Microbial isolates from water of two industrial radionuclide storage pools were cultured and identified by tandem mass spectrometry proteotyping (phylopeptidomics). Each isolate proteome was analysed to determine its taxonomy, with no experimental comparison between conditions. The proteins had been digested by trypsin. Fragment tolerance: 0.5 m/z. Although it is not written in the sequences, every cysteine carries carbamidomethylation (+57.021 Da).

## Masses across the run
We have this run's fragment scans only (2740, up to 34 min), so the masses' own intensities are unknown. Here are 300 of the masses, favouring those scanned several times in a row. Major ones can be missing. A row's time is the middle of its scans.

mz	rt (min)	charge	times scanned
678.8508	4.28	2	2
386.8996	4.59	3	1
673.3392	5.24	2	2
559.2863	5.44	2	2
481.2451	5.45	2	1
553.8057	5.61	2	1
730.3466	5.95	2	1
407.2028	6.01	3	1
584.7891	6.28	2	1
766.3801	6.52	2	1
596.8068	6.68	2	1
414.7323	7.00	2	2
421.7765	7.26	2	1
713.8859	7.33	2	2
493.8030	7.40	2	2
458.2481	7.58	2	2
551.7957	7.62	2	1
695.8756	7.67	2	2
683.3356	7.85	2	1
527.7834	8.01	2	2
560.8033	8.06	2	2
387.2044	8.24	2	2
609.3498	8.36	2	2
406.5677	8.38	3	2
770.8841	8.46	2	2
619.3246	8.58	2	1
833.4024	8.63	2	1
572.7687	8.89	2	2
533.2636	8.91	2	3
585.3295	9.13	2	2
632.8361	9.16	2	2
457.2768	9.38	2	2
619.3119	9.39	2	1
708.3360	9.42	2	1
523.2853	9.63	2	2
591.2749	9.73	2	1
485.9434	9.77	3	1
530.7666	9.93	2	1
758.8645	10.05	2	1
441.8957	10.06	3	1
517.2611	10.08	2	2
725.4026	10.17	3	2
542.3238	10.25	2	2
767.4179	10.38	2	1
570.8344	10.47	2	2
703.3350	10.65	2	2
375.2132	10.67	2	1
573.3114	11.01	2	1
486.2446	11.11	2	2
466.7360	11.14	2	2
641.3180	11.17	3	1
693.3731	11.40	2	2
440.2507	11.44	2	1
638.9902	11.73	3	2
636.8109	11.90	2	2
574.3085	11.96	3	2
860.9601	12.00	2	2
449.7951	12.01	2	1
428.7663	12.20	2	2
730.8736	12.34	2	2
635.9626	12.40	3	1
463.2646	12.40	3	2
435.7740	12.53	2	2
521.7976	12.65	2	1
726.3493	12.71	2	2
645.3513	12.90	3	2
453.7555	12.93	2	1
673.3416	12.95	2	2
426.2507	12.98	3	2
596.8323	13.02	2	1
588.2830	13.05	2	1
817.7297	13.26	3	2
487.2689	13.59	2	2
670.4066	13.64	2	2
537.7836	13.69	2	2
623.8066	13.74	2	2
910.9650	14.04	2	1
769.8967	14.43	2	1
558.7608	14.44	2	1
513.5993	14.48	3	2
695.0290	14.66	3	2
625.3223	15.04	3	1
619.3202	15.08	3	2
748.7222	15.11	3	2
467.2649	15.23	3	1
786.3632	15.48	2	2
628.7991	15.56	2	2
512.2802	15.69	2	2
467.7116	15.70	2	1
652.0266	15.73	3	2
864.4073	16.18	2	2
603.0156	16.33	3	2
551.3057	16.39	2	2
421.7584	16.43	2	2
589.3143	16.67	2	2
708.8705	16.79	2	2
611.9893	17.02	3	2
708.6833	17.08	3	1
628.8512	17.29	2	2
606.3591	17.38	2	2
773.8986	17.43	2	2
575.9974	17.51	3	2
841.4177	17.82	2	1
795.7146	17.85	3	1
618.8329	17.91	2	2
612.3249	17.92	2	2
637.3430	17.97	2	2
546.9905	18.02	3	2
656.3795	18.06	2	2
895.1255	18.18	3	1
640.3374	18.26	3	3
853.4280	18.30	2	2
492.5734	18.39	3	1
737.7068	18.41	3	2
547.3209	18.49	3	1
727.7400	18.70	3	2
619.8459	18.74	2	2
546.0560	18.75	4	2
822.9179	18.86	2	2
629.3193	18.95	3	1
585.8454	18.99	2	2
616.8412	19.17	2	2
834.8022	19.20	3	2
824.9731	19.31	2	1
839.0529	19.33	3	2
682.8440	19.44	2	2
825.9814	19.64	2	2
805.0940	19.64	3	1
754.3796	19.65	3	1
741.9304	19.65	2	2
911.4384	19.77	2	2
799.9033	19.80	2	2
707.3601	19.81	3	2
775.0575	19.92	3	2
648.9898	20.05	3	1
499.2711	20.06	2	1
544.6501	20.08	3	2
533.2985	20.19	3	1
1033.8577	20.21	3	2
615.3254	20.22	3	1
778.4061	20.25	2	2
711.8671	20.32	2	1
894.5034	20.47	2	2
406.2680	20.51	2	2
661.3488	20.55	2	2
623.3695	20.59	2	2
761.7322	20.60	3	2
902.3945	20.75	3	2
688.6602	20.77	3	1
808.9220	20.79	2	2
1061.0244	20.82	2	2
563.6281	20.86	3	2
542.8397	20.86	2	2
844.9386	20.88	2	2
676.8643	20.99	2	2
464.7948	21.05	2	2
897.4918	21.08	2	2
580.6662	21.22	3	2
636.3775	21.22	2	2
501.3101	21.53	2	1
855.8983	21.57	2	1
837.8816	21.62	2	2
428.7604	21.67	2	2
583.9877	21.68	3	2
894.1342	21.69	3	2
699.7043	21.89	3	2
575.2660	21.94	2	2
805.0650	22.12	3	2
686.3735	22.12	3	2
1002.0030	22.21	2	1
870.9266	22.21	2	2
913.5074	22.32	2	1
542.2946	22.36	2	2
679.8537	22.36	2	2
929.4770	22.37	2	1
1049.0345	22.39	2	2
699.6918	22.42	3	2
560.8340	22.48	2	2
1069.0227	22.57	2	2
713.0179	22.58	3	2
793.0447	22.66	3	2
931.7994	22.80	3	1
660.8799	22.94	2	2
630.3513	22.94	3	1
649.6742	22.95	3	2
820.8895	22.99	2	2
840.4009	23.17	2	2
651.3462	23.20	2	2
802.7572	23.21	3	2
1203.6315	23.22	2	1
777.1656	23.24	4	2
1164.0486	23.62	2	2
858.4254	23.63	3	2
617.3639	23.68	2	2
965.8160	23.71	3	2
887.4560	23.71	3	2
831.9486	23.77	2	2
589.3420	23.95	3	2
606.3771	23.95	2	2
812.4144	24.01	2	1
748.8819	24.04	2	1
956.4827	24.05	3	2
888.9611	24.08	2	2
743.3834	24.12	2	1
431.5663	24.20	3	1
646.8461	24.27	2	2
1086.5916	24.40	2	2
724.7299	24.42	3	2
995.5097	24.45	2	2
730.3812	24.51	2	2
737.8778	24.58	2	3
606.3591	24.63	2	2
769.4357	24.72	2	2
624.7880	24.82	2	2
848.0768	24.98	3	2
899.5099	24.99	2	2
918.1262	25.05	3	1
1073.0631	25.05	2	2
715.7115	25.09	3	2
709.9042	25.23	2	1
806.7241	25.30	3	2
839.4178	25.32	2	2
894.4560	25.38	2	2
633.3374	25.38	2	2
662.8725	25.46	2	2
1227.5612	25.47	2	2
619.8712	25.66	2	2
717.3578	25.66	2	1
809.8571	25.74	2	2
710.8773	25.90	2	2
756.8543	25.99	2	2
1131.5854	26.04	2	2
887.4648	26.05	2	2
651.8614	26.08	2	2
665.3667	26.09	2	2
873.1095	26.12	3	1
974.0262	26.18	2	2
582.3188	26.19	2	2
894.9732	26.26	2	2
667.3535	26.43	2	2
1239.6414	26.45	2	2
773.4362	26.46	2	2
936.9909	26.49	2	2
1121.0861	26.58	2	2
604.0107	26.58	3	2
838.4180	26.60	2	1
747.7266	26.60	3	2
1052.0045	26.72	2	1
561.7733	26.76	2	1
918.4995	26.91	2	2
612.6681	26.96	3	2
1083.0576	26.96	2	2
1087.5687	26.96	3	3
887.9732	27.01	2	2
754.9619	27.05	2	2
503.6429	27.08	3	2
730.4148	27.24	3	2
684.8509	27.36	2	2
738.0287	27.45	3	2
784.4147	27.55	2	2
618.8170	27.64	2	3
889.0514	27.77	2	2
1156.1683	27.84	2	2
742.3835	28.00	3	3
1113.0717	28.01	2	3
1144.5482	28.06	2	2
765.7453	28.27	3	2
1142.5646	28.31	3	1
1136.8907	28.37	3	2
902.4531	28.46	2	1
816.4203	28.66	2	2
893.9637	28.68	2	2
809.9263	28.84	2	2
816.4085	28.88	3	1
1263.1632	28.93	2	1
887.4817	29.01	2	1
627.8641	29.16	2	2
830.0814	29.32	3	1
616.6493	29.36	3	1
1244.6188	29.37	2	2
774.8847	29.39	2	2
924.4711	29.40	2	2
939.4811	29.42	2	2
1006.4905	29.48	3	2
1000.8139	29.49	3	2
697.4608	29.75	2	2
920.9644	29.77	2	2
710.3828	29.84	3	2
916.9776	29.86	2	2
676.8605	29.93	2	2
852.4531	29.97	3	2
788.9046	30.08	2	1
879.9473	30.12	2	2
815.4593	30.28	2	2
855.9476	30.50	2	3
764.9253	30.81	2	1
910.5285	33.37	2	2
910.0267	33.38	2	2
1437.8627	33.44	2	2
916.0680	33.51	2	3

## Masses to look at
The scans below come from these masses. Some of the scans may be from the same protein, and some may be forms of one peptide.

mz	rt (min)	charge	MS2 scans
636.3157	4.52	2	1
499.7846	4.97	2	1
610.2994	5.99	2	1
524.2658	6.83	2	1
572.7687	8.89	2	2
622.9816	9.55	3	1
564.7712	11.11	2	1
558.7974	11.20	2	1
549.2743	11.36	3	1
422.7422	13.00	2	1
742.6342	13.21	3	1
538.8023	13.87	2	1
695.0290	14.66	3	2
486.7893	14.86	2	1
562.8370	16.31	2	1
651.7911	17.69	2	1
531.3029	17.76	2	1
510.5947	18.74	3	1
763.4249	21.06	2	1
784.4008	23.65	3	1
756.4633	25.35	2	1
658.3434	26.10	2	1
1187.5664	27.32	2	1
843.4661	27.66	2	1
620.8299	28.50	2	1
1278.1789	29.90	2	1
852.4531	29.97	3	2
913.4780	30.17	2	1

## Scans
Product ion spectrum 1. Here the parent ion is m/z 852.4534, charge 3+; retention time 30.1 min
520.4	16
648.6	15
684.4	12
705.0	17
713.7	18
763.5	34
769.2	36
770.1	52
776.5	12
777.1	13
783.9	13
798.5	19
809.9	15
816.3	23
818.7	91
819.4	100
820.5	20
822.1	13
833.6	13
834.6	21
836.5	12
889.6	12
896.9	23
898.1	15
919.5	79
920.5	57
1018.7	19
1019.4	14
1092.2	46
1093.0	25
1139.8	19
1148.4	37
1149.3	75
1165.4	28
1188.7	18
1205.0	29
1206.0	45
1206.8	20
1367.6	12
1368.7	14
Fragment matches: 520.4 -> y4, 763.5 -> y6 +DQ, 919.5 -> y8 +GV, 1188.7 -> y11 +GLV, 822.1 -> y16²⁺, 816.3 -> b7, 1367.6 -> b13, 684.4 -> b13²⁺, 769.2 -> b15²⁺ +GL, 819.4 -> b16²⁺ +V, 896.9 -> b18²⁺ +GV, 1092.2 -> b21²⁺ +DQF, 1148.4 -> b22²⁺ +L, 809.9 -> b16-H2O²⁺, 1139.8 -> b22-H2O²⁺, 1018.7 -> y9 or b20²⁺, 920.5 -> y8 iso1
Shortlist:
  VEPIDDM[Oxidation]PAGNIVGLVGVDQFLLK (0.90)
From: Elongation factor 2 (LEL_00609, A0A168JZN6, Akanthomyces lecanii)

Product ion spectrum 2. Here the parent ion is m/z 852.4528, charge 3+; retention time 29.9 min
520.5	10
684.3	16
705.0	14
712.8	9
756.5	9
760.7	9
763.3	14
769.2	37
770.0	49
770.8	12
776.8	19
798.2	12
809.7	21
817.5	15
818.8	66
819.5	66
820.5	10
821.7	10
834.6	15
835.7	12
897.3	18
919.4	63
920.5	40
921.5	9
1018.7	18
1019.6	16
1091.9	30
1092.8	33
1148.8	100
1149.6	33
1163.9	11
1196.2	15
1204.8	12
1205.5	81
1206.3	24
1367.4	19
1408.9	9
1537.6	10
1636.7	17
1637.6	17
The same precursor as scan 1 and at about the same time. Shared peaks include that scan's b13²⁺, b15²⁺, b18²⁺, b21²⁺, b22²⁺, y4, y6 and y8.
Fragment matches: 520.5 -> y4, 763.3 -> y6 +DQ, 919.4 -> y8 +GV, 1163.9 -> y22²⁺, 1367.4 -> b13, 684.3 -> b13²⁺, 712.8 -> b14²⁺ +G, 1537.6 -> b15 +L, 769.2 -> b15²⁺, 1636.7 -> b16 +V, 818.8 -> b16²⁺, 897.3 -> b18²⁺ +GV, 1091.9 -> b21²⁺ +DQF, 1148.8 -> b22²⁺ +L, 1205.5 -> b23²⁺ +L, 798.2 -> b7-H2O, 1196.2 -> b23-H2O²⁺, 1018.7 -> b20²⁺ or y9, 920.5 -> y8 iso1, 1637.6 -> b16 iso1
Shortlist:
  VEPIDDM[Oxidation]PAGNIVGLVGVDQFLLK (0.90)
From: Elongation factor 2 (LEL_00609, A0A168JZN6, Akanthomyces lecanii)

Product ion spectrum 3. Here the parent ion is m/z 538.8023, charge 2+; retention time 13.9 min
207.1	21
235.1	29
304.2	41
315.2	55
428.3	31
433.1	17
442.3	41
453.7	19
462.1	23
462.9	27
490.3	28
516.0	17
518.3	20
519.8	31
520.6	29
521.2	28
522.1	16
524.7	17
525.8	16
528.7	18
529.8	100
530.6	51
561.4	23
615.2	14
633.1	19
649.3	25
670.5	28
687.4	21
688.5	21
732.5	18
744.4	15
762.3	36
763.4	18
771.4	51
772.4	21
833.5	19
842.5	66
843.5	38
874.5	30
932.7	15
Fragment matches: 315.2 -> y3 +PAK, 428.3 -> y4 +L, 670.5 -> y6 +EI, 771.4 -> y7 +T, 842.5 -> y8 +A, 235.1 -> b2 +YA, 649.3 -> b6, 762.3 -> b7 +L, 518.3 -> b5-H2O, 744.4 -> b7-H2O, 207.1 -> a2, 529.8 -> prec-H2O²⁺, 763.4 -> b7 iso1, 772.4 -> y7 iso1, 843.5 -> y8 iso1
Shortlist:
  YAATEILPAK (0.99)
From: Large ribosomal subunit protein uL22 (LEL_04319, A0A168H9U3, Akanthomyces lecanii)

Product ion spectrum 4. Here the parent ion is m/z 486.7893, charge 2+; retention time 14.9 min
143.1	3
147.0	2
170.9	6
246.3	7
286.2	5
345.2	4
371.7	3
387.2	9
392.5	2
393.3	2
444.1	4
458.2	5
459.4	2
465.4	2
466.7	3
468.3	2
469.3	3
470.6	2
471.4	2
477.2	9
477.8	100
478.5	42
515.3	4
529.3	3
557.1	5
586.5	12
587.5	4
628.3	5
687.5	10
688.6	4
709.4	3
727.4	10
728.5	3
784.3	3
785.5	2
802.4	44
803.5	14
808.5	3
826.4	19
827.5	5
Fragment matches: 147.0 -> y1 +K, 246.3 -> y2 +V, 345.2 -> y3 +V, 529.3 -> y5 +AL, 586.5 -> y6 +G, 687.5 -> y7 +T, 802.4 -> y8 +D, 170.9 -> b2 +GL, 286.2 -> b3 +D, 387.2 -> b4 +T, 444.1 -> b5 +G, 515.3 -> b6 +A, 628.3 -> b7 +L, 727.4 -> b8 +V, 826.4 -> b9 +V, 709.4 -> b8-H2O, 808.5 -> b9-H2O, 143.1 -> a2, 477.8 -> prec-H2O²⁺, 587.5 -> y6 iso1, 688.6 -> y7 iso1, 728.5 -> b8 iso1, 803.5 -> y8 iso1, 827.5 -> b9 iso1
Shortlist:
  GLDTGALVVK (0.99)
From: Large ribosomal subunit protein uL22 (LEL_04319, A0A168H9U3, Akanthomyces lecanii)

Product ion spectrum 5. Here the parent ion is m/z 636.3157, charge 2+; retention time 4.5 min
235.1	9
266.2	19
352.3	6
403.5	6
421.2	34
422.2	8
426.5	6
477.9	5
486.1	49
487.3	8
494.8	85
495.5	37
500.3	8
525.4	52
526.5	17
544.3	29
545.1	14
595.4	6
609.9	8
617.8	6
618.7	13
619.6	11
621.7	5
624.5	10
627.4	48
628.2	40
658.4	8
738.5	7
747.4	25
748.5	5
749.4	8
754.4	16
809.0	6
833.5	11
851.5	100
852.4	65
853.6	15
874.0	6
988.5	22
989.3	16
Fragment matches: 525.4 -> y4, 754.4 -> y6 +ND, 851.5 -> y7 +P, 426.5 -> y7²⁺, 988.5 -> y8 +H, 494.8 -> y8²⁺, 544.3 -> y9²⁺ +V, 421.2 -> b4, 747.4 -> b7 +PND, 833.5 -> y7-H2O, 266.2 -> b3-H2O, 500.3 -> b5-H2O, 627.4 -> prec-H2O²⁺, 422.2 -> b4 iso1, 526.5 -> y4 iso1, 748.5 -> b7 iso1, 852.4 -> y7 iso1
Shortlist:
  SPVHPNDHVNR (0.99)
From: fumarate hydratase (LEL_07224, A0A168FIL1, Akanthomyces lecanii)

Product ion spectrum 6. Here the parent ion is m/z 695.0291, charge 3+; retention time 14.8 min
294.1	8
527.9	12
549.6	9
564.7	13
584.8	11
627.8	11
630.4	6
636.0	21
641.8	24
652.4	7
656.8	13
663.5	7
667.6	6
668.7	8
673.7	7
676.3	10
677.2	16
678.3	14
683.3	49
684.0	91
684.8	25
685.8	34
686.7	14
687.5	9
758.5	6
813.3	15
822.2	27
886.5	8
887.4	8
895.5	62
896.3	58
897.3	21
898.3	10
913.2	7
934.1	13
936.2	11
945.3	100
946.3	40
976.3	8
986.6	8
Fragment matches: 986.6 -> y9, 636.0 -> y11²⁺ +QR, 822.2 -> y14²⁺ +NEE, 895.5 -> y15²⁺ +F, 945.3 -> y16²⁺ +V, 630.4 -> y16³⁺, 676.3 -> y17³⁺ +H, 294.1 -> b3 +GHV, 813.3 -> b7, 549.6 -> b9²⁺ +QR, 677.2 -> b12²⁺ +PGT, 886.5 -> y15-H2O²⁺, 936.2 -> y16-H2O²⁺
Shortlist:
  GHVFNEEQRPGTPLFNIK (0.90)
From: Elongation factor 2 (LEL_00609, A0A168JZN6, Akanthomyces lecanii)

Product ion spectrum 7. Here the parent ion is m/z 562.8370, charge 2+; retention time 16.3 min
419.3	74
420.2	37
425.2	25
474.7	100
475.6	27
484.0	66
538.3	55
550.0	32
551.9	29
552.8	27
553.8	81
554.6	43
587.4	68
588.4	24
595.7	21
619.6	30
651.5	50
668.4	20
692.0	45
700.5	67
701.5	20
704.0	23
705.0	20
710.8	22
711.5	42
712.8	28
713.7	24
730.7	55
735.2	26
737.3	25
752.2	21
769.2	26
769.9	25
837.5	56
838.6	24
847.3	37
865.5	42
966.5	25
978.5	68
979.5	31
Fragment matches: 587.4 -> y5, 700.5 -> y6 +L, 837.5 -> y7 +H, 419.3 -> y7²⁺, 966.5 -> y8 +E, 484.0 -> y8²⁺, 425.2 -> b4, 538.3 -> b5 +L, 865.5 -> b8 +LTL, 978.5 -> b9 +L, 553.8 -> prec-H2O²⁺, 588.4 -> y5 iso1, 701.5 -> y6 iso1, 838.6 -> y7 iso1, 979.5 -> b9 iso1
Shortlist:
  SAEHLLTLLK (0.99)
From: Large ribosomal subunit protein uL22 (LEL_04319, A0A168H9U3, Akanthomyces lecanii)

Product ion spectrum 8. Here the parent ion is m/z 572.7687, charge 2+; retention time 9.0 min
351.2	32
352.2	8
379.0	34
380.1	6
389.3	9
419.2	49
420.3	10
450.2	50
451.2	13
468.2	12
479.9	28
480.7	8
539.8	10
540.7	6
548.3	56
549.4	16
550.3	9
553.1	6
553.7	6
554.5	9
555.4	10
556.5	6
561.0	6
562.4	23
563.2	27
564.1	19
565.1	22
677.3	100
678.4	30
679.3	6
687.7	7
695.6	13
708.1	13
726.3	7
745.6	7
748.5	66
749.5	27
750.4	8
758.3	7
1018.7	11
Fragment matches: 419.2 -> y3 +PM[Oxidation]R, 548.3 -> y4 +E, 677.3 -> y5 +E, 748.5 -> y6 +A, 479.9 -> y8²⁺ +PL, 468.2 -> b5, 726.3 -> b7 +EE, 450.2 -> b5-H2O, 420.3 -> y3 iso1, 451.2 -> b5-H2O iso1, 549.4 -> y4 iso1, 678.4 -> y5 iso1, 749.5 -> y6 iso1
Shortlist:
  EGPLAEEPM[Oxidation]R (0.99)
From: Elongation factor 2 (LEL_00609, A0A168JZN6, Akanthomyces lecanii)

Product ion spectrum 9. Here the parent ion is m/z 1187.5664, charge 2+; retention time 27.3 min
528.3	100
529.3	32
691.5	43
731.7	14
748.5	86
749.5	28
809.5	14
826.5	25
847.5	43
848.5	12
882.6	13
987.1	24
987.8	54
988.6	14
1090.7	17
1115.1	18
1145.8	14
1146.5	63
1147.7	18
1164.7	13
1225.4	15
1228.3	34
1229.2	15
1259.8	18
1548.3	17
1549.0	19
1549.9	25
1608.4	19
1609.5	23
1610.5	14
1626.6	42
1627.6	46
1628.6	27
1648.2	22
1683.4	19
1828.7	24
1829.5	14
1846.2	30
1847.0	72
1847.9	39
Fragment matches: 528.3 -> y5, 691.5 -> y6 +Y, 748.5 -> y7 +G, 847.5 -> y8 +V, 1146.5 -> y11 +GEL, 1259.8 -> y12 +I, 1549.0 -> y14 +CE, 1648.2 -> y15 +V, 987.1 -> y18²⁺ +PLD, 826.5 -> b8, 1228.3 -> b11 +CEI, 1626.6 -> b15, 1847.0 -> b17 +GY, 809.5 -> b8-NH3, 1828.7 -> b17-H2O, 529.3 -> y5 iso1, 749.5 -> y7 iso1, 848.5 -> y8 iso1, 1147.7 -> y11 iso1, 1229.2 -> b11 iso1, 1627.6 -> b15 iso1, 1847.9 -> b17 iso1
Shortlist:
  GDNDPLDVCEIGELVGYPGQVK (0.90)
From: Inorganic pyrophosphatase (LEL_01991, A0A162KQ67, Akanthomyces lecanii)

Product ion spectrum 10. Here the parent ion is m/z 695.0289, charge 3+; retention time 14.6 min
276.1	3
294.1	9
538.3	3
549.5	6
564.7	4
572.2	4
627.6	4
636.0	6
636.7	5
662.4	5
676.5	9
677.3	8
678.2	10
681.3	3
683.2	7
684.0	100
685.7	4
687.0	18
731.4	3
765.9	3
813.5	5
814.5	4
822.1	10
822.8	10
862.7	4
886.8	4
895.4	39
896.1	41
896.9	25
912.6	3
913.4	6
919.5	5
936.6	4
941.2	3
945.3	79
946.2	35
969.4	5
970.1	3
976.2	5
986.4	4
Same precursor as scan 6 and at about the same time. Shared peaks include that scan's b3, y9, y11²⁺, y14²⁺, y15²⁺ and y16²⁺.
Fragment matches: 731.4 -> y6, 986.4 -> y9 +PGT, 636.0 -> y11²⁺ +QR, 822.1 -> y14²⁺ +NEE, 895.4 -> y15²⁺ +F, 945.3 -> y16²⁺ +V, 294.1 -> b3 +GHV, 684.0 -> b6 +FNE, 941.2 -> b8 +EQ, 676.5 -> b12²⁺, 912.6 -> b16²⁺, 276.1 -> b3-H2O
Shortlist:
  GHVFNEEQRPGTPLFNIK (0.99)
From: Elongation factor 2 (LEL_00609, A0A168JZN6, Akanthomyces lecanii)

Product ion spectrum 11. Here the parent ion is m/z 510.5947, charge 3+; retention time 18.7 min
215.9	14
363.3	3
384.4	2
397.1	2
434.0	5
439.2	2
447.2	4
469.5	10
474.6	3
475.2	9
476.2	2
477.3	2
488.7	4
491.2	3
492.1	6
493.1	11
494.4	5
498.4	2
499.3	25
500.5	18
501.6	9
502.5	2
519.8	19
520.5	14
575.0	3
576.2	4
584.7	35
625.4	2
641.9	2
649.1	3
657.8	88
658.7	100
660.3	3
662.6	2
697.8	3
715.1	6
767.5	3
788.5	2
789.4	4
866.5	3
Fragment matches: 625.4 -> y5, 767.5 -> y7 +AA, 866.5 -> y8 +V, 434.0 -> y8²⁺, 469.5 -> y9²⁺ +A, 519.8 -> y10²⁺ +T, 584.7 -> y11²⁺ +E, 657.8 -> y12²⁺ +F, 715.1 -> y13²⁺ +N, 215.9 -> b2 +TN, 363.3 -> b3 +F, 475.2 -> b4-NH3, 476.2 -> b4-NH3 iso1
Shortlist:
  TNFETAVAALEHAR (0.99)
From: cystathionine gamma-lyase (LEL_02971, A0A168INT7, Akanthomyces lecanii)

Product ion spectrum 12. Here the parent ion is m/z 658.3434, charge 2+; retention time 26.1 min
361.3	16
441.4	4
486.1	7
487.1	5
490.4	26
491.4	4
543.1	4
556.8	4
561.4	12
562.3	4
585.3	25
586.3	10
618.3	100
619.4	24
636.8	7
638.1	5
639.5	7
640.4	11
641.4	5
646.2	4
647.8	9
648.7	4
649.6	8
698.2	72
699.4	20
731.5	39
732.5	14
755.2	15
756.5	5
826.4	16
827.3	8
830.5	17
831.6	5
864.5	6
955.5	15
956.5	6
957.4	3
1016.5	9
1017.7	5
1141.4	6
Fragment matches: 361.3 -> y2 +WR, 490.4 -> y3 +E, 561.4 -> y4 +A, 618.3 -> y5 +G, 731.5 -> y6 +L, 830.5 -> y7 +V, 1016.5 -> y8 +W, 486.1 -> b4, 585.3 -> b5 +V, 698.2 -> b6 +L, 755.2 -> b7 +G, 826.4 -> b8 +A, 955.5 -> b9 +E, 1141.4 -> b10 +W, 543.1 -> y4-H2O, 491.4 -> y3 iso1, 562.3 -> y4 iso1, 586.3 -> b5 iso1, 619.4 -> y5 iso1, 699.4 -> b6 iso1, 732.5 -> y6 iso1, 827.3 -> b8 iso1, 831.6 -> y7 iso1, 956.5 -> b9 iso1, 1017.7 -> y8 iso1
Shortlist:
  GLEWVLGAEWR (0.99)
From: Glutathione S-transferase, protein (LEL_03819, A0A168JEG1, Akanthomyces lecanii)

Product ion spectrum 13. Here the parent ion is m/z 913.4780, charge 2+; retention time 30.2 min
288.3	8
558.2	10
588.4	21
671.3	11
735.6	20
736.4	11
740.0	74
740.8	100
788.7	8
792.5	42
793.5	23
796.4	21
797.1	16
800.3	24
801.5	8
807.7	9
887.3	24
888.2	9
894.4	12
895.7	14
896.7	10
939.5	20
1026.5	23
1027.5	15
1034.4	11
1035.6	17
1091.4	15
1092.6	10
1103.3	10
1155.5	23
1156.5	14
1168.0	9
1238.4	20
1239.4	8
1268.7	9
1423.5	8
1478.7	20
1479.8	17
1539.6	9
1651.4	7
Fragment matches: 288.3 -> y2 +LR, 588.4 -> y5 +NAD, 792.5 -> y7 +GF, 939.5 -> y8 +F, 1026.5 -> y9 +S, 1155.5 -> y10 +E, 1268.7 -> y11 +L, 1478.7 -> y13 +PI, 740.0 -> y13²⁺, 796.4 -> y14²⁺ +L, 558.2 -> b5, 671.3 -> b6 +L, 800.3 -> b7 +E, 887.3 -> b8 +S, 1034.4 -> b9 +F, 1091.4 -> b10 +G, 1238.4 -> b11 +F, 1423.5 -> b13 +NA, 1651.4 -> b15 +DL, 793.5 -> y7 iso1, 801.5 -> b7 iso1, 888.2 -> b8 iso1, 1027.5 -> y9 iso1, 1092.6 -> b10 iso1, 1156.5 -> y10 iso1, 1239.4 -> b11 iso1, 1479.8 -> y13 iso1
Shortlist:
  AYLPILESFGFNADLR (0.99)
From: Elongation factor 2 (LEL_00609, A0A168JZN6, Akanthomyces lecanii)

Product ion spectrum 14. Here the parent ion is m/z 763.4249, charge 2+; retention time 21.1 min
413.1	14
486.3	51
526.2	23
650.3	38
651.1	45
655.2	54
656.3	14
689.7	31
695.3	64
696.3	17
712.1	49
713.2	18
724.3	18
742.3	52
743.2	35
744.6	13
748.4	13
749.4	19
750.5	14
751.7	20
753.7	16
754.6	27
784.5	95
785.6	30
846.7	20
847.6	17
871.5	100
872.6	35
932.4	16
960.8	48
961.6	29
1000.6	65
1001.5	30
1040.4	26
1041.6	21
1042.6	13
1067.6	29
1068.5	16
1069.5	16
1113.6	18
Fragment matches: 486.3 -> y4, 784.5 -> y7 +PSN, 871.5 -> y8 +S, 1000.6 -> y9 +E, 1113.6 -> y10 +I, 650.3 -> y11²⁺ +W, 413.1 -> b3 +LIW, 526.2 -> b4 +I, 655.2 -> b5 +E, 742.3 -> b6 +S, 1040.4 -> b9 +PSN, 724.3 -> b6-H2O, 754.6 -> prec-H2O²⁺, 656.3 -> b5 iso1, 785.6 -> y7 iso1, 872.6 -> y8 iso1, 1001.5 -> y9 iso1
Shortlist:
  LIWIESPSNPTLR (0.90)
From: cystathionine gamma-lyase (LEL_02971, A0A168INT7, Akanthomyces lecanii)

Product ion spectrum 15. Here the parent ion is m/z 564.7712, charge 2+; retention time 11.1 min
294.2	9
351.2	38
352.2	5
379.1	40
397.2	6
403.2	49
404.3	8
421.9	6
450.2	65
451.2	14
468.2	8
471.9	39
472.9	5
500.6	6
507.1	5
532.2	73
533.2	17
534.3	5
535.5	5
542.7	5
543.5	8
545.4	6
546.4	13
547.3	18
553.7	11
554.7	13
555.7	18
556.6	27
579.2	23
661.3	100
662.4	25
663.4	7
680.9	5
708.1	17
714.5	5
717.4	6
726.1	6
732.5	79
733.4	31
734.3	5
Relative to scan 8, this peptide measures about 15.99 Da lighter. The peaks in common include scan 8's b5. Shifted by that mass, divided by the ion's charge: that scan's y3 to 403.2, y4 to 532.2, y5 to 661.3, y6 to 732.5, y8²⁺ to 471.9.
Fragment matches: 403.2 -> y3 +PMR, 532.2 -> y4 +E, 661.3 -> y5 +E, 732.5 -> y6 +A, 471.9 -> y8²⁺ +PL, 397.2 -> b4, 468.2 -> b5 +A, 579.2 -> b6-H2O, 555.7 -> prec-H2O²⁺, 404.3 -> y3 iso1, 533.2 -> y4 iso1, 662.4 -> y5 iso1, 733.4 -> y6 iso1
Shortlist:
  EGPLAEEPMR (0.99)
From: Elongation factor 2 (LEL_00609, A0A168JZN6, Akanthomyces lecanii)

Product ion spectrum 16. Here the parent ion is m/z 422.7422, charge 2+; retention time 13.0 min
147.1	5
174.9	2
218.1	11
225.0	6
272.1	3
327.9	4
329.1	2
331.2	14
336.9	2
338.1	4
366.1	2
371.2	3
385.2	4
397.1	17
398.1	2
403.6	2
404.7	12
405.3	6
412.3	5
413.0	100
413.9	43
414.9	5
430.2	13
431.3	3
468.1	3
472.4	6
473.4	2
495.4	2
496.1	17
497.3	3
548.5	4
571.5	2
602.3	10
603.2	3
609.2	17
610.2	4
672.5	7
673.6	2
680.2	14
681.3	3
Fragment matches: 147.1 -> y1 +K, 218.1 -> y2 +A, 331.2 -> y3 +L, 430.2 -> y4 +V, 602.3 -> y6 +GD, 412.3 -> y4-H2O, 397.1 -> b4-H2O, 496.1 -> b5-H2O, 609.2 -> b6-H2O, 272.1 -> a3, 398.1 -> b4-H2O iso1, 431.3 -> y4 iso1, 497.3 -> b5-H2O iso1, 603.2 -> y6 iso1, 610.2 -> b6-H2O iso1
Shortlist:
  EIGDVLAK (0.90)
From: 6-phosphogluconate dehydrogenase, decarboxylating (LEL_00173, A0A162KVZ5, Akanthomyces lecanii)

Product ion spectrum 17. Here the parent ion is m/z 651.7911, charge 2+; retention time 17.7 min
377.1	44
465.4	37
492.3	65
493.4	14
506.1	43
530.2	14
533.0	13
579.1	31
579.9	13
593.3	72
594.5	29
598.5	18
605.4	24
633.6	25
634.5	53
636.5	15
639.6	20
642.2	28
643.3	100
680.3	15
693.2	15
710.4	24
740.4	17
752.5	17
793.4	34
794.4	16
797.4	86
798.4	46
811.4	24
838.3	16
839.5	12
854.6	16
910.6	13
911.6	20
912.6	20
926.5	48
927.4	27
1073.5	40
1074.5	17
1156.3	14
Fragment matches: 465.4 -> y4, 593.3 -> y6 +GA, 740.4 -> y7 +F, 797.4 -> y8 +G, 926.5 -> y9 +E, 1073.5 -> y10 +F, 377.1 -> b3 +NDF, 506.1 -> b4 +E, 710.4 -> b6 +GF, 838.3 -> b8 +GA, 693.2 -> b6-NH3, 643.3 -> prec-H2O²⁺, 594.5 -> y6 iso1, 798.4 -> y8 iso1, 927.4 -> y9 iso1, 1074.5 -> y10 iso1
Shortlist:
  NDFEGFGAGNFK (0.99)
From: 4-hydroxyphenylpyruvate dioxygenase (LEL_09580, A0A162MV63, Akanthomyces lecanii)

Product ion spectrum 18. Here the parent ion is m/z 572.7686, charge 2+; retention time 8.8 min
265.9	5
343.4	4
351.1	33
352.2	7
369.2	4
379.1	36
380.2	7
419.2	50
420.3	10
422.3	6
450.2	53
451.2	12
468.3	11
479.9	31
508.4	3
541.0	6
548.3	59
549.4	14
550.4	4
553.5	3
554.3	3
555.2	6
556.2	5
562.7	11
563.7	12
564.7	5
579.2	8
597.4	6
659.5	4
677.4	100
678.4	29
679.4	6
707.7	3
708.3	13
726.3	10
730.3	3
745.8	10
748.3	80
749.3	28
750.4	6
The same precursor as scan 8 and at about the same time. Recurring here: that scan's b5, b7, y3, y4, y5, y6 and y8²⁺.
Fragment matches: 419.2 -> y3 +PM[Oxidation]R, 548.3 -> y4 +E, 677.4 -> y5 +E, 748.3 -> y6 +A, 479.9 -> y8²⁺ +PL, 508.4 -> y9²⁺ +G, 468.3 -> b5, 597.4 -> b6 +E, 726.3 -> b7 +E, 730.3 -> y6-H2O, 450.2 -> b5-H2O, 579.2 -> b6-H2O, 708.3 -> b7-H2O, 369.2 -> a4, 563.7 -> prec-H2O²⁺, 420.3 -> y3 iso1, 451.2 -> b5-H2O iso1, 549.4 -> y4 iso1, 678.4 -> y5 iso1, 749.3 -> y6 iso1
Shortlist:
  EGPLAEEPM[Oxidation]R (0.99)
From: Elongation factor 2 (LEL_00609, A0A168JZN6, Akanthomyces lecanii)

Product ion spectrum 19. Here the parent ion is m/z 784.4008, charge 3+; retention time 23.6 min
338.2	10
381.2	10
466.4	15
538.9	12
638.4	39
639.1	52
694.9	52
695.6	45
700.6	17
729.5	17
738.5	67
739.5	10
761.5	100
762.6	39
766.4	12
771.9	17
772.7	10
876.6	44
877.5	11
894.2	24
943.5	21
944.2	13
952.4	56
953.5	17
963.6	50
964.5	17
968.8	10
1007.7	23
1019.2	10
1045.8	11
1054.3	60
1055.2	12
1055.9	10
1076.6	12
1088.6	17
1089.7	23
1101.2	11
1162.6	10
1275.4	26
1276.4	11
Fragment matches: 338.2 -> y2 +YR, 466.4 -> y3 +Q, 761.5 -> y6 +PVV, 381.2 -> y6²⁺, 876.6 -> y7 +D, 963.6 -> y8 +S, 1076.6 -> y9 +I, 538.9 -> y9²⁺, 700.6 -> y12²⁺ +PLI, 952.4 -> b9, 1162.6 -> b11 +PL, 638.4 -> b12²⁺ +I, 694.9 -> b13²⁺ +I, 738.5 -> b14²⁺ +S, 894.2 -> b17²⁺ +DPV, 943.5 -> b18²⁺ +V, 1007.7 -> b19²⁺ +Q, 729.5 -> b14-H2O²⁺, 762.6 -> y6 iso1, 877.5 -> y7 iso1, 953.5 -> b9 iso1, 964.5 -> y8 iso1
Shortlist:
  DLEDDHAGVPLIISDPVVQYR (0.99)
From: Elongation factor 2 (LEL_00609, A0A168JZN6, Akanthomyces lecanii)

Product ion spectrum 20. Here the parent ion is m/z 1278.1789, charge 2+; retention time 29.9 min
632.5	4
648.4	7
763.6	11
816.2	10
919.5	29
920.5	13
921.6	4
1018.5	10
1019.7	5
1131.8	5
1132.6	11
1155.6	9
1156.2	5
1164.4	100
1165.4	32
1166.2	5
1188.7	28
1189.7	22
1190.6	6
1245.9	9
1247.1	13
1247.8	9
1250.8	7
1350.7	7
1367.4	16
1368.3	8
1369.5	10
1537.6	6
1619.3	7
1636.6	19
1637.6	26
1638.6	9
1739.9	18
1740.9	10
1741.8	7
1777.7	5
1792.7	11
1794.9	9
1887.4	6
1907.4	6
The same neutral mass as scan 1, in a different charge state and at about the same time. The peaks in common include scan 1's b7, b13, y6, y8 and y11.
Fragment matches: 648.4 -> y5, 763.6 -> y6 +D, 919.5 -> y8 +GV, 1018.5 -> y9 +V, 1131.8 -> y10 +L, 1188.7 -> y11 +G, 1739.9 -> y17, 1164.4 -> y22²⁺, 816.2 -> b7, 1155.6 -> b11, 1367.4 -> b13 +IV, 1537.6 -> b15 +GL, 1636.6 -> b16 +V, 1792.7 -> b18 +GV, 1350.7 -> b13-NH3, 920.5 -> y8 iso1, 1019.7 -> y9 iso1, 1189.7 -> y11 iso1, 1368.3 -> b13 iso1, 1740.9 -> y17 iso1
Shortlist:
  VEPIDDM[Oxidation]PAGNIVGLVGVDQFLLK (0.90)
From: Elongation factor 2 (LEL_00609, A0A168JZN6, Akanthomyces lecanii)

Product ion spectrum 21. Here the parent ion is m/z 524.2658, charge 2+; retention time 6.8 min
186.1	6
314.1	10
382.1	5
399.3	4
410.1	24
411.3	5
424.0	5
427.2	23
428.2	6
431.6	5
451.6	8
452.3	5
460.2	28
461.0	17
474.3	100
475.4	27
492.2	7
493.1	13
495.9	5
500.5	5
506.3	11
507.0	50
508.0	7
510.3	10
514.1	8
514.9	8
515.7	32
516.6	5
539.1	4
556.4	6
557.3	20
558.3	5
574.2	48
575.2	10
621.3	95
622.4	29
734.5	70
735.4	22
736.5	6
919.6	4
Fragment matches: 474.3 -> y4, 621.3 -> y5 +M[Oxidation], 734.5 -> y6 +I, 460.2 -> y8²⁺ +GQ, 495.9 -> y9²⁺ +A, 186.1 -> b3 +GAG, 314.1 -> b4 +Q, 427.2 -> b5 +I, 574.2 -> b6 +M[Oxidation], 410.1 -> b5-NH3, 557.3 -> b6-NH3, 399.3 -> a5, 515.7 -> prec-H2O²⁺, 411.3 -> b5-NH3 iso1, 428.2 -> b5 iso1, 475.4 -> y4 iso1, 558.3 -> b6-NH3 iso1, 575.2 -> b6 iso1, 622.4 -> y5 iso1, 735.4 -> y6 iso1
Shortlist:
  GAGQIM[Oxidation]PTTR (0.99)
From: Elongation factor 2 (LEL_00609, A0A168JZN6, Akanthomyces lecanii)

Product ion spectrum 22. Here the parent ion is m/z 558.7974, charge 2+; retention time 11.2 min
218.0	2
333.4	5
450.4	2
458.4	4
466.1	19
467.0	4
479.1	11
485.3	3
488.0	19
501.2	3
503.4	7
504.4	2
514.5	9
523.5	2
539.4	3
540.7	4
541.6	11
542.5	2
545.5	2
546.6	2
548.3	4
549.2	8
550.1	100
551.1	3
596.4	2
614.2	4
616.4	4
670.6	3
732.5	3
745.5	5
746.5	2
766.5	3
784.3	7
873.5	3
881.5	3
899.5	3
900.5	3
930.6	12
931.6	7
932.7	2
Fragment matches: 218.0 -> y2 +AK, 333.4 -> y3 +D, 503.4 -> y5 +GL, 616.4 -> y6 +L, 745.5 -> y7 +E, 873.5 -> y8 +Q, 488.0 -> y9²⁺ +T, 523.5 -> y10²⁺ +A, 501.2 -> b5, 614.2 -> b6 +L, 899.5 -> b9 +GLD, 485.3 -> y5-H2O, 479.1 -> y9-H2O²⁺, 514.5 -> y10-H2O²⁺, 596.4 -> b6-H2O, 766.5 -> b8-H2O, 881.5 -> b9-H2O, 550.1 -> prec-H2O²⁺, 504.4 -> y5 iso1, 746.5 -> y7 iso1
Shortlist:
  AATQELGLDAK (0.99)
From: ATP citrate synthase (LEL_09647, A0A168C7X5, Akanthomyces lecanii)

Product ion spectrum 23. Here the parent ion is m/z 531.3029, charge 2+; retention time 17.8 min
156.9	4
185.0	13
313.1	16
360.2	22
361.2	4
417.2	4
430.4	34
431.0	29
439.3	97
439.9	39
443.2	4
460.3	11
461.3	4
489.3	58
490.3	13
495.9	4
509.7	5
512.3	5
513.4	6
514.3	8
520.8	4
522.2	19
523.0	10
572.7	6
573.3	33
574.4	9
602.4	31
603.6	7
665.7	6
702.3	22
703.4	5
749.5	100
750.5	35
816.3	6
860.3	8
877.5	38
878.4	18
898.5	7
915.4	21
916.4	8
Fragment matches: 360.2 -> y3 +NVK, 489.3 -> y4 +E, 602.4 -> y5 +L, 749.5 -> y6 +F, 877.5 -> y7 +Q, 439.3 -> y7²⁺, 495.9 -> y8²⁺ +L, 185.0 -> b2 +AL, 313.1 -> b3 +Q, 460.3 -> b4 +F, 573.3 -> b5 +L, 702.3 -> b6 +E, 816.3 -> b7 +N, 915.4 -> b8 +V, 430.4 -> y7-H2O²⁺, 443.2 -> b4-NH3, 898.5 -> b8-NH3, 522.2 -> prec-H2O²⁺, 361.2 -> y3 iso1, 461.3 -> b4 iso1, 490.3 -> y4 iso1, 574.4 -> b5 iso1, 603.6 -> y5 iso1, 703.4 -> b6 iso1, 750.5 -> y6 iso1, 878.4 -> y7 iso1, 916.4 -> b8 iso1
Shortlist:
  ALQFLENVK (0.99)
From: Large ribosomal subunit protein uL22 (LEL_04319, A0A168H9U3, Akanthomyces lecanii)

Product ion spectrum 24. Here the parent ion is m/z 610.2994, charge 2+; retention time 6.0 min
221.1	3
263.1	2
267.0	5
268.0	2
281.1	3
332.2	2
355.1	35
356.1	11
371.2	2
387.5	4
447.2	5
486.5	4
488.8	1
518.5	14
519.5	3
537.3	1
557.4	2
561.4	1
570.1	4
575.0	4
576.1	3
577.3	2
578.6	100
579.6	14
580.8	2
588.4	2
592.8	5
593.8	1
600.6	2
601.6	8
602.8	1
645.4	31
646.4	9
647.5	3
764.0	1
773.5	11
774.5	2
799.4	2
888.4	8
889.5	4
Fragment matches: 645.4 -> y5, 773.5 -> y6 +K, 387.5 -> y6²⁺, 888.4 -> y7 +D, 518.5 -> y8²⁺ +M[Oxidation], 332.2 -> b3 +ALM[Oxidation], 447.2 -> b4 +D, 557.4 -> b5-H2O, 646.4 -> y5 iso1, 774.5 -> y6 iso1, 889.5 -> y7 iso1
Shortlist:
  ALM[Oxidation]DKPCNVR (0.90)
From: Elongation factor 2 (LEL_00609, A0A168JZN6, Akanthomyces lecanii)

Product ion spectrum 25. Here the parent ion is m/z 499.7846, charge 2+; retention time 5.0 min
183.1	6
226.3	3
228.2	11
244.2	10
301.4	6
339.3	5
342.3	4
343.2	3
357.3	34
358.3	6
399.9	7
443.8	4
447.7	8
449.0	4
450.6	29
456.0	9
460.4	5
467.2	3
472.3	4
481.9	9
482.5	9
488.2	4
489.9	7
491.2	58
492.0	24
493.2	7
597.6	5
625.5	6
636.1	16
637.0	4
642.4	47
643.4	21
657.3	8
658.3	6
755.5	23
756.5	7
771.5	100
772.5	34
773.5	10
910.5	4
Fragment matches: 244.2 -> y2 +PK, 357.3 -> y3 +L, 472.3 -> y4 +D, 657.3 -> y6 +GQ, 771.5 -> y7 +N, 450.6 -> y8²⁺ +K, 228.2 -> b2 +VK, 342.3 -> b3 +N, 642.4 -> b6 +GQD, 755.5 -> b7 +L, 226.3 -> y2-H2O, 339.3 -> y3-H2O, 625.5 -> b6-NH3, 491.2 -> prec-H2O²⁺, 358.3 -> y3 iso1, 643.4 -> b6 iso1, 756.5 -> b7 iso1, 772.5 -> y7 iso1
Shortlist:
  VKNGQDLPK (0.99)
From: Elongation factor 2 (LEL_00609, A0A168JZN6, Akanthomyces lecanii)

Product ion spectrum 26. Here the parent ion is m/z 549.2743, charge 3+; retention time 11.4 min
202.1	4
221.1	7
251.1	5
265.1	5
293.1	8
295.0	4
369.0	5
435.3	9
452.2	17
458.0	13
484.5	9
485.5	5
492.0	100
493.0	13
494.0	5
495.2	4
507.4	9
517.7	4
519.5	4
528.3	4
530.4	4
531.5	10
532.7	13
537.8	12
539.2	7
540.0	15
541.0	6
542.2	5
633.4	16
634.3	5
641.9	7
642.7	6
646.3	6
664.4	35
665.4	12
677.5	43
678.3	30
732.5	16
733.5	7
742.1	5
Fragment matches: 519.5 -> y4, 633.4 -> y5 +N, 732.5 -> y6 +V, 435.3 -> y7²⁺ +H, 492.0 -> y8²⁺ +I, 641.9 -> y11²⁺ +GKD, 677.5 -> y12²⁺ +A, 452.2 -> y12³⁺, 742.1 -> y13²⁺ +E, 293.1 -> b2 +YE, 664.4 -> b6, 458.0 -> b8²⁺ +IH, 507.4 -> b9²⁺ +V, 646.3 -> b6-H2O, 265.1 -> a2, 634.3 -> y5 iso1, 665.4 -> b6 iso1, 733.5 -> y6 iso1
Shortlist:
  YEAGKDIHVNWTGR (0.99)
From: 6-phosphogluconate dehydrogenase, decarboxylating (LEL_00173, A0A162KVZ5, Akanthomyces lecanii)

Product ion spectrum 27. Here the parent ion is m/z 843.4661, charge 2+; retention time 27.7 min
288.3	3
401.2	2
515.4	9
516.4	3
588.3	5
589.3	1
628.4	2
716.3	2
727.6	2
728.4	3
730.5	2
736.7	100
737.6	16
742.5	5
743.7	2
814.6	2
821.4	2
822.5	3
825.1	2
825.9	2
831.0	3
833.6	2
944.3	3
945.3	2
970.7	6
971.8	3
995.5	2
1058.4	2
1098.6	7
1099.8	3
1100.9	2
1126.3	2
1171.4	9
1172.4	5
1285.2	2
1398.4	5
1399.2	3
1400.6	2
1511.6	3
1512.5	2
Fragment matches: 288.3 -> y2 +IR, 401.2 -> y3 +I, 515.4 -> y4 +N, 628.4 -> y5 +I, 742.5 -> y6 +N, 970.7 -> y8 +DL, 1098.6 -> y9 +Q, 736.7 -> y12²⁺ +PYL, 588.3 -> b5, 716.3 -> b6 +Q, 944.3 -> b8 +DL, 1171.4 -> b10 +NI, 1511.6 -> b13 +NII, 727.6 -> y12-H2O²⁺, 516.4 -> y4 iso1, 589.3 -> b5 iso1, 743.7 -> y6 iso1, 945.3 -> b8 iso1, 971.8 -> y8 iso1, 1099.8 -> y9 iso1, 1172.4 -> b10 iso1, 1512.5 -> b13 iso1
Shortlist:
  DVPYLQDLNINIIR (0.99)
From: 1,3-beta-glucanosyltransferase (LEL_00048, A0A168JJ04, Akanthomyces lecanii)

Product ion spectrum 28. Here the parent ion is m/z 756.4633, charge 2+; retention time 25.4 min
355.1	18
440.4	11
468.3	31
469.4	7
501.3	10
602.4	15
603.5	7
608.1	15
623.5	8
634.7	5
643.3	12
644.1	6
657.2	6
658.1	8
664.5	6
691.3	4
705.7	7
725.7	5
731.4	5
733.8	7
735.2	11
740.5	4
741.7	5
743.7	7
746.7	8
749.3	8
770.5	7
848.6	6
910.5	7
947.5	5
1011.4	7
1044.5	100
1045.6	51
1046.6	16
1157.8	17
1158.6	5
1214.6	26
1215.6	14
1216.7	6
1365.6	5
Fragment matches: 501.3 -> y5, 602.4 -> y6 +T, 749.3 -> y7 +F, 848.6 -> y8 +V, 947.5 -> y9 +V, 1044.5 -> y10 +P, 1157.8 -> y11 +L, 643.3 -> y12²⁺ +Q, 355.1 -> b3 +LLQ, 468.3 -> b4 +L, 664.5 -> b6 +PV, 910.5 -> b8 +VF, 1011.4 -> b9 +T, 1365.6 -> b13, 731.4 -> y7-H2O, 440.4 -> a4, 469.4 -> b4 iso1, 603.5 -> y6 iso1, 1045.6 -> y10 iso1, 1158.6 -> y11 iso1
Shortlist:
  LLQLPVVFTPTGVK (0.99)
From: Phosphoacetylglucosamine mutase (LEL_00174, A0A168JM95, Akanthomyces lecanii)

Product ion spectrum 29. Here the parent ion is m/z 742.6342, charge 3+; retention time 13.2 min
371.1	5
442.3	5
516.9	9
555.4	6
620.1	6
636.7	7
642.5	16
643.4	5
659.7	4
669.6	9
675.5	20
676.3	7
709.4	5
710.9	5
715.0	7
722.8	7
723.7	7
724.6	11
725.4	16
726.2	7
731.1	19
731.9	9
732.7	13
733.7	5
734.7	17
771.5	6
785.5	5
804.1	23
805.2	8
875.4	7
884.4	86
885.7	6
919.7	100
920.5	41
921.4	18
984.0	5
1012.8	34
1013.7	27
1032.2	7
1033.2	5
Fragment matches: 731.1 -> y7, 516.9 -> y10²⁺ +GDE, 804.1 -> y14²⁺, 919.7 -> y16²⁺ +AC, 984.0 -> y17²⁺ +E, 1012.8 -> y18²⁺ +G, 620.1 -> b6, 371.1 -> b4-H2O, 442.3 -> b5-H2O
Shortlist:
  SDGEACCEWVGDEGAGHYVK (0.90)
From: 6-phosphogluconate dehydrogenase, decarboxylating (LEL_00173, A0A162KVZ5, Akanthomyces lecanii)

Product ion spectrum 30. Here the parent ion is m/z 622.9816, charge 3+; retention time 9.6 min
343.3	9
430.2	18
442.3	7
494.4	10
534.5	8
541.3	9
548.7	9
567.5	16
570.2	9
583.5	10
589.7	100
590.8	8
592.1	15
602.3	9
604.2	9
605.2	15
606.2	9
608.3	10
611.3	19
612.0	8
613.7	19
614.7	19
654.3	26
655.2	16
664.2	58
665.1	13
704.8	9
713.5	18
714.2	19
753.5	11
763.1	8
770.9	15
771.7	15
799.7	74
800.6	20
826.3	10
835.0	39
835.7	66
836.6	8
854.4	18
Fragment matches: 343.3 -> y3 +PAR, 430.2 -> y4 +S, 567.5 -> y5 +H, 654.3 -> y6 +S, 753.5 -> y7 +V, 854.4 -> y8 +T, 534.5 -> y10²⁺ +NV, 570.2 -> y11²⁺ +A, 664.2 -> y13²⁺ +ST, 713.5 -> y14²⁺ +V, 770.9 -> y15²⁺ +D, 799.7 -> y16²⁺ +G, 835.0 -> y17²⁺ +A, 589.7 -> y18³⁺ +P, 442.3 -> b5, 541.3 -> b6 +V, 763.1 -> b16²⁺
Shortlist:
  TPAGDVSTANVTVSHSPAR (0.99)
From: Inorganic pyrophosphatase (LEL_01991, A0A162KQ67, Akanthomyces lecanii)

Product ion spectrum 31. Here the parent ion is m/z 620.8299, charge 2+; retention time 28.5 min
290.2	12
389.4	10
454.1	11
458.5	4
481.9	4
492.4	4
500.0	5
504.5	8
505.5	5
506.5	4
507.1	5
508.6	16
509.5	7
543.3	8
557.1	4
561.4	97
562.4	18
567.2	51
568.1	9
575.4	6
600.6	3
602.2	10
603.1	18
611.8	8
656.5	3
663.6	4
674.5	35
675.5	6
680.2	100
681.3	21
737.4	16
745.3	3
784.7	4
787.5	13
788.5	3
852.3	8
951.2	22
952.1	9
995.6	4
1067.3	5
Fragment matches: 290.2 -> y2 +DR, 389.4 -> y3 +V, 504.5 -> y4 +D, 561.4 -> y5 +G, 674.5 -> y6 +L, 787.5 -> y7 +L, 458.5 -> y8²⁺ +Q, 454.1 -> b4, 567.2 -> b5 +L, 680.2 -> b6 +L, 737.4 -> b7 +G, 543.3 -> y5-H2O, 656.5 -> y6-H2O, 663.6 -> b6-NH3, 611.8 -> prec-H2O²⁺, 562.4 -> y5 iso1, 568.1 -> b5 iso1, 675.5 -> y6 iso1, 681.3 -> b6 iso1, 788.5 -> y7 iso1
Shortlist:
  [Gln->pyro-Glu]-QITQLLGDVDR (0.99)
From: 2,3-bisphosphoglycerate-independent phosphoglycerate mutase (LEL_01746, A0A169YII6, Akanthomyces lecanii)

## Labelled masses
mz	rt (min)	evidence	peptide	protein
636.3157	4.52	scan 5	SPVHPNDHVNR	fumarate hydratase (A0A168FIL1)
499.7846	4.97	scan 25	VKNGQDLPK	Elongation factor 2 (A0A168JZN6)
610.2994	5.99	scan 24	ALM[Oxidation]DKPCNVR	Elongation factor 2 (A0A168JZN6)
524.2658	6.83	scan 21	GAGQIM[Oxidation]PTTR	Elongation factor 2 (A0A168JZN6)
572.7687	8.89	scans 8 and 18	EGPLAEEPM[Oxidation]R	Elongation factor 2 (A0A168JZN6)
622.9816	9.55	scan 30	TPAGDVSTANVTVSHSPAR	Inorganic pyrophosphatase (A0A162KQ67)
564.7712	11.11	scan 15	EGPLAEEPMR	Elongation factor 2 (A0A168JZN6)
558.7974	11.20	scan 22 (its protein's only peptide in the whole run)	AATQELGLDAK	ATP citrate synthase (A0A168C7X5) (rests on one peptide)
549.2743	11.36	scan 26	YEAGKDIHVNWTGR	6-phosphogluconate dehydrogenase, decarboxylating (A0A162KVZ5)
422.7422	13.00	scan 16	EIGDVLAK	6-phosphogluconate dehydrogenase, decarboxylating (A0A162KVZ5)
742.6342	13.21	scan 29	SDGEACCEWVGDEGAGHYVK	6-phosphogluconate dehydrogenase, decarboxylating (A0A162KVZ5)
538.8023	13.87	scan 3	YAATEILPAK	Large ribosomal subunit protein uL22 (A0A168H9U3)
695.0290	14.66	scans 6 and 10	GHVFNEEQRPGTPLFNIK	Elongation factor 2 (A0A168JZN6)
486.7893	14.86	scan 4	GLDTGALVVK	Large ribosomal subunit protein uL22 (A0A168H9U3)
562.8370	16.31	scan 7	SAEHLLTLLK	Large ribosomal subunit protein uL22 (A0A168H9U3)
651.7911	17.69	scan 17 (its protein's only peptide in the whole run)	NDFEGFGAGNFK	4-hydroxyphenylpyruvate dioxygenase (A0A162MV63) (rests on one peptide)
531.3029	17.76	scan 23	ALQFLENVK	Large ribosomal subunit protein uL22 (A0A168H9U3)
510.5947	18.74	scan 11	TNFETAVAALEHAR	cystathionine gamma-lyase (A0A168INT7)
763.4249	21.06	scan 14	LIWIESPSNPTLR	cystathionine gamma-lyase (A0A168INT7)
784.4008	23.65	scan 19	DLEDDHAGVPLIISDPVVQYR	Elongation factor 2 (A0A168JZN6)
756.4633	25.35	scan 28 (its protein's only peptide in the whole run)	LLQLPVVFTPTGVK	Phosphoacetylglucosamine mutase (A0A168JM95) (rests on one peptide)
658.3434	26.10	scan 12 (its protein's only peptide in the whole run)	GLEWVLGAEWR	Glutathione S-transferase, protein (A0A168JEG1) (rests on one peptide)
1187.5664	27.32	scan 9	GDNDPLDVCEIGELVGYPGQVK	Inorganic pyrophosphatase (A0A162KQ67)
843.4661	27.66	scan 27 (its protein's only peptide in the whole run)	DVPYLQDLNINIIR	1,3-beta-glucanosyltransferase (A0A168JJ04) (rests on one peptide)
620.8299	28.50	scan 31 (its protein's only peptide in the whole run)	[Gln->pyro-Glu]-QITQLLGDVDR	2,3-bisphosphoglycerate-independent phosphoglycerate mutase (A0A169YII6) (rests on one peptide)
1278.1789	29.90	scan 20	VEPIDDM[Oxidation]PAGNIVGLVGVDQFLLK	Elongation factor 2 (A0A168JZN6)
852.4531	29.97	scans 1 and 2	VEPIDDM[Oxidation]PAGNIVGLVGVDQFLLK	Elongation factor 2 (A0A168JZN6)
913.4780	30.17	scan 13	AYLPILESFGFNADLR	Elongation factor 2 (A0A168JZN6)

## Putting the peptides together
- Scans 1, 2, 6, 8, 10, 13, 15, 18, 19, 20, 21, 24 and 25: 8 peptides of Elongation factor 2 (LEL_00609, A0A168JZN6, Akanthomyces lecanii). These scans cover residues 11-20, 443-466, 496-504, 545-565, 674-683, 702-711 and 753-786 of its 844 residues.
- Scans 3, 4, 7 and 23: 4 peptides of Large ribosomal subunit protein uL22 (LEL_04319, A0A168H9U3, Akanthomyces lecanii). These scans cover residues 4-13, 44-52, 87-96 and 106-115 of its 185 residues.
- Scans 9 and 30: 2 peptides of Inorganic pyrophosphatase (LEL_01991, A0A162KQ67, Akanthomyces lecanii). These scans cover residues 193-214 and 313-331 of its 366 residues.
- Scans 11 and 14: 2 peptides of cystathionine gamma-lyase (LEL_02971, A0A168INT7, Akanthomyces lecanii). These scans cover residues 76-89 and 159-171 of its 410 residues.
- Scans 16, 26 and 29: 3 peptides of 6-phosphogluconate dehydrogenase, decarboxylating (LEL_00173, A0A162KVZ5, Akanthomyces lecanii). These scans cover residues 203-222, 253-260 and 506-519 of its 530 residues.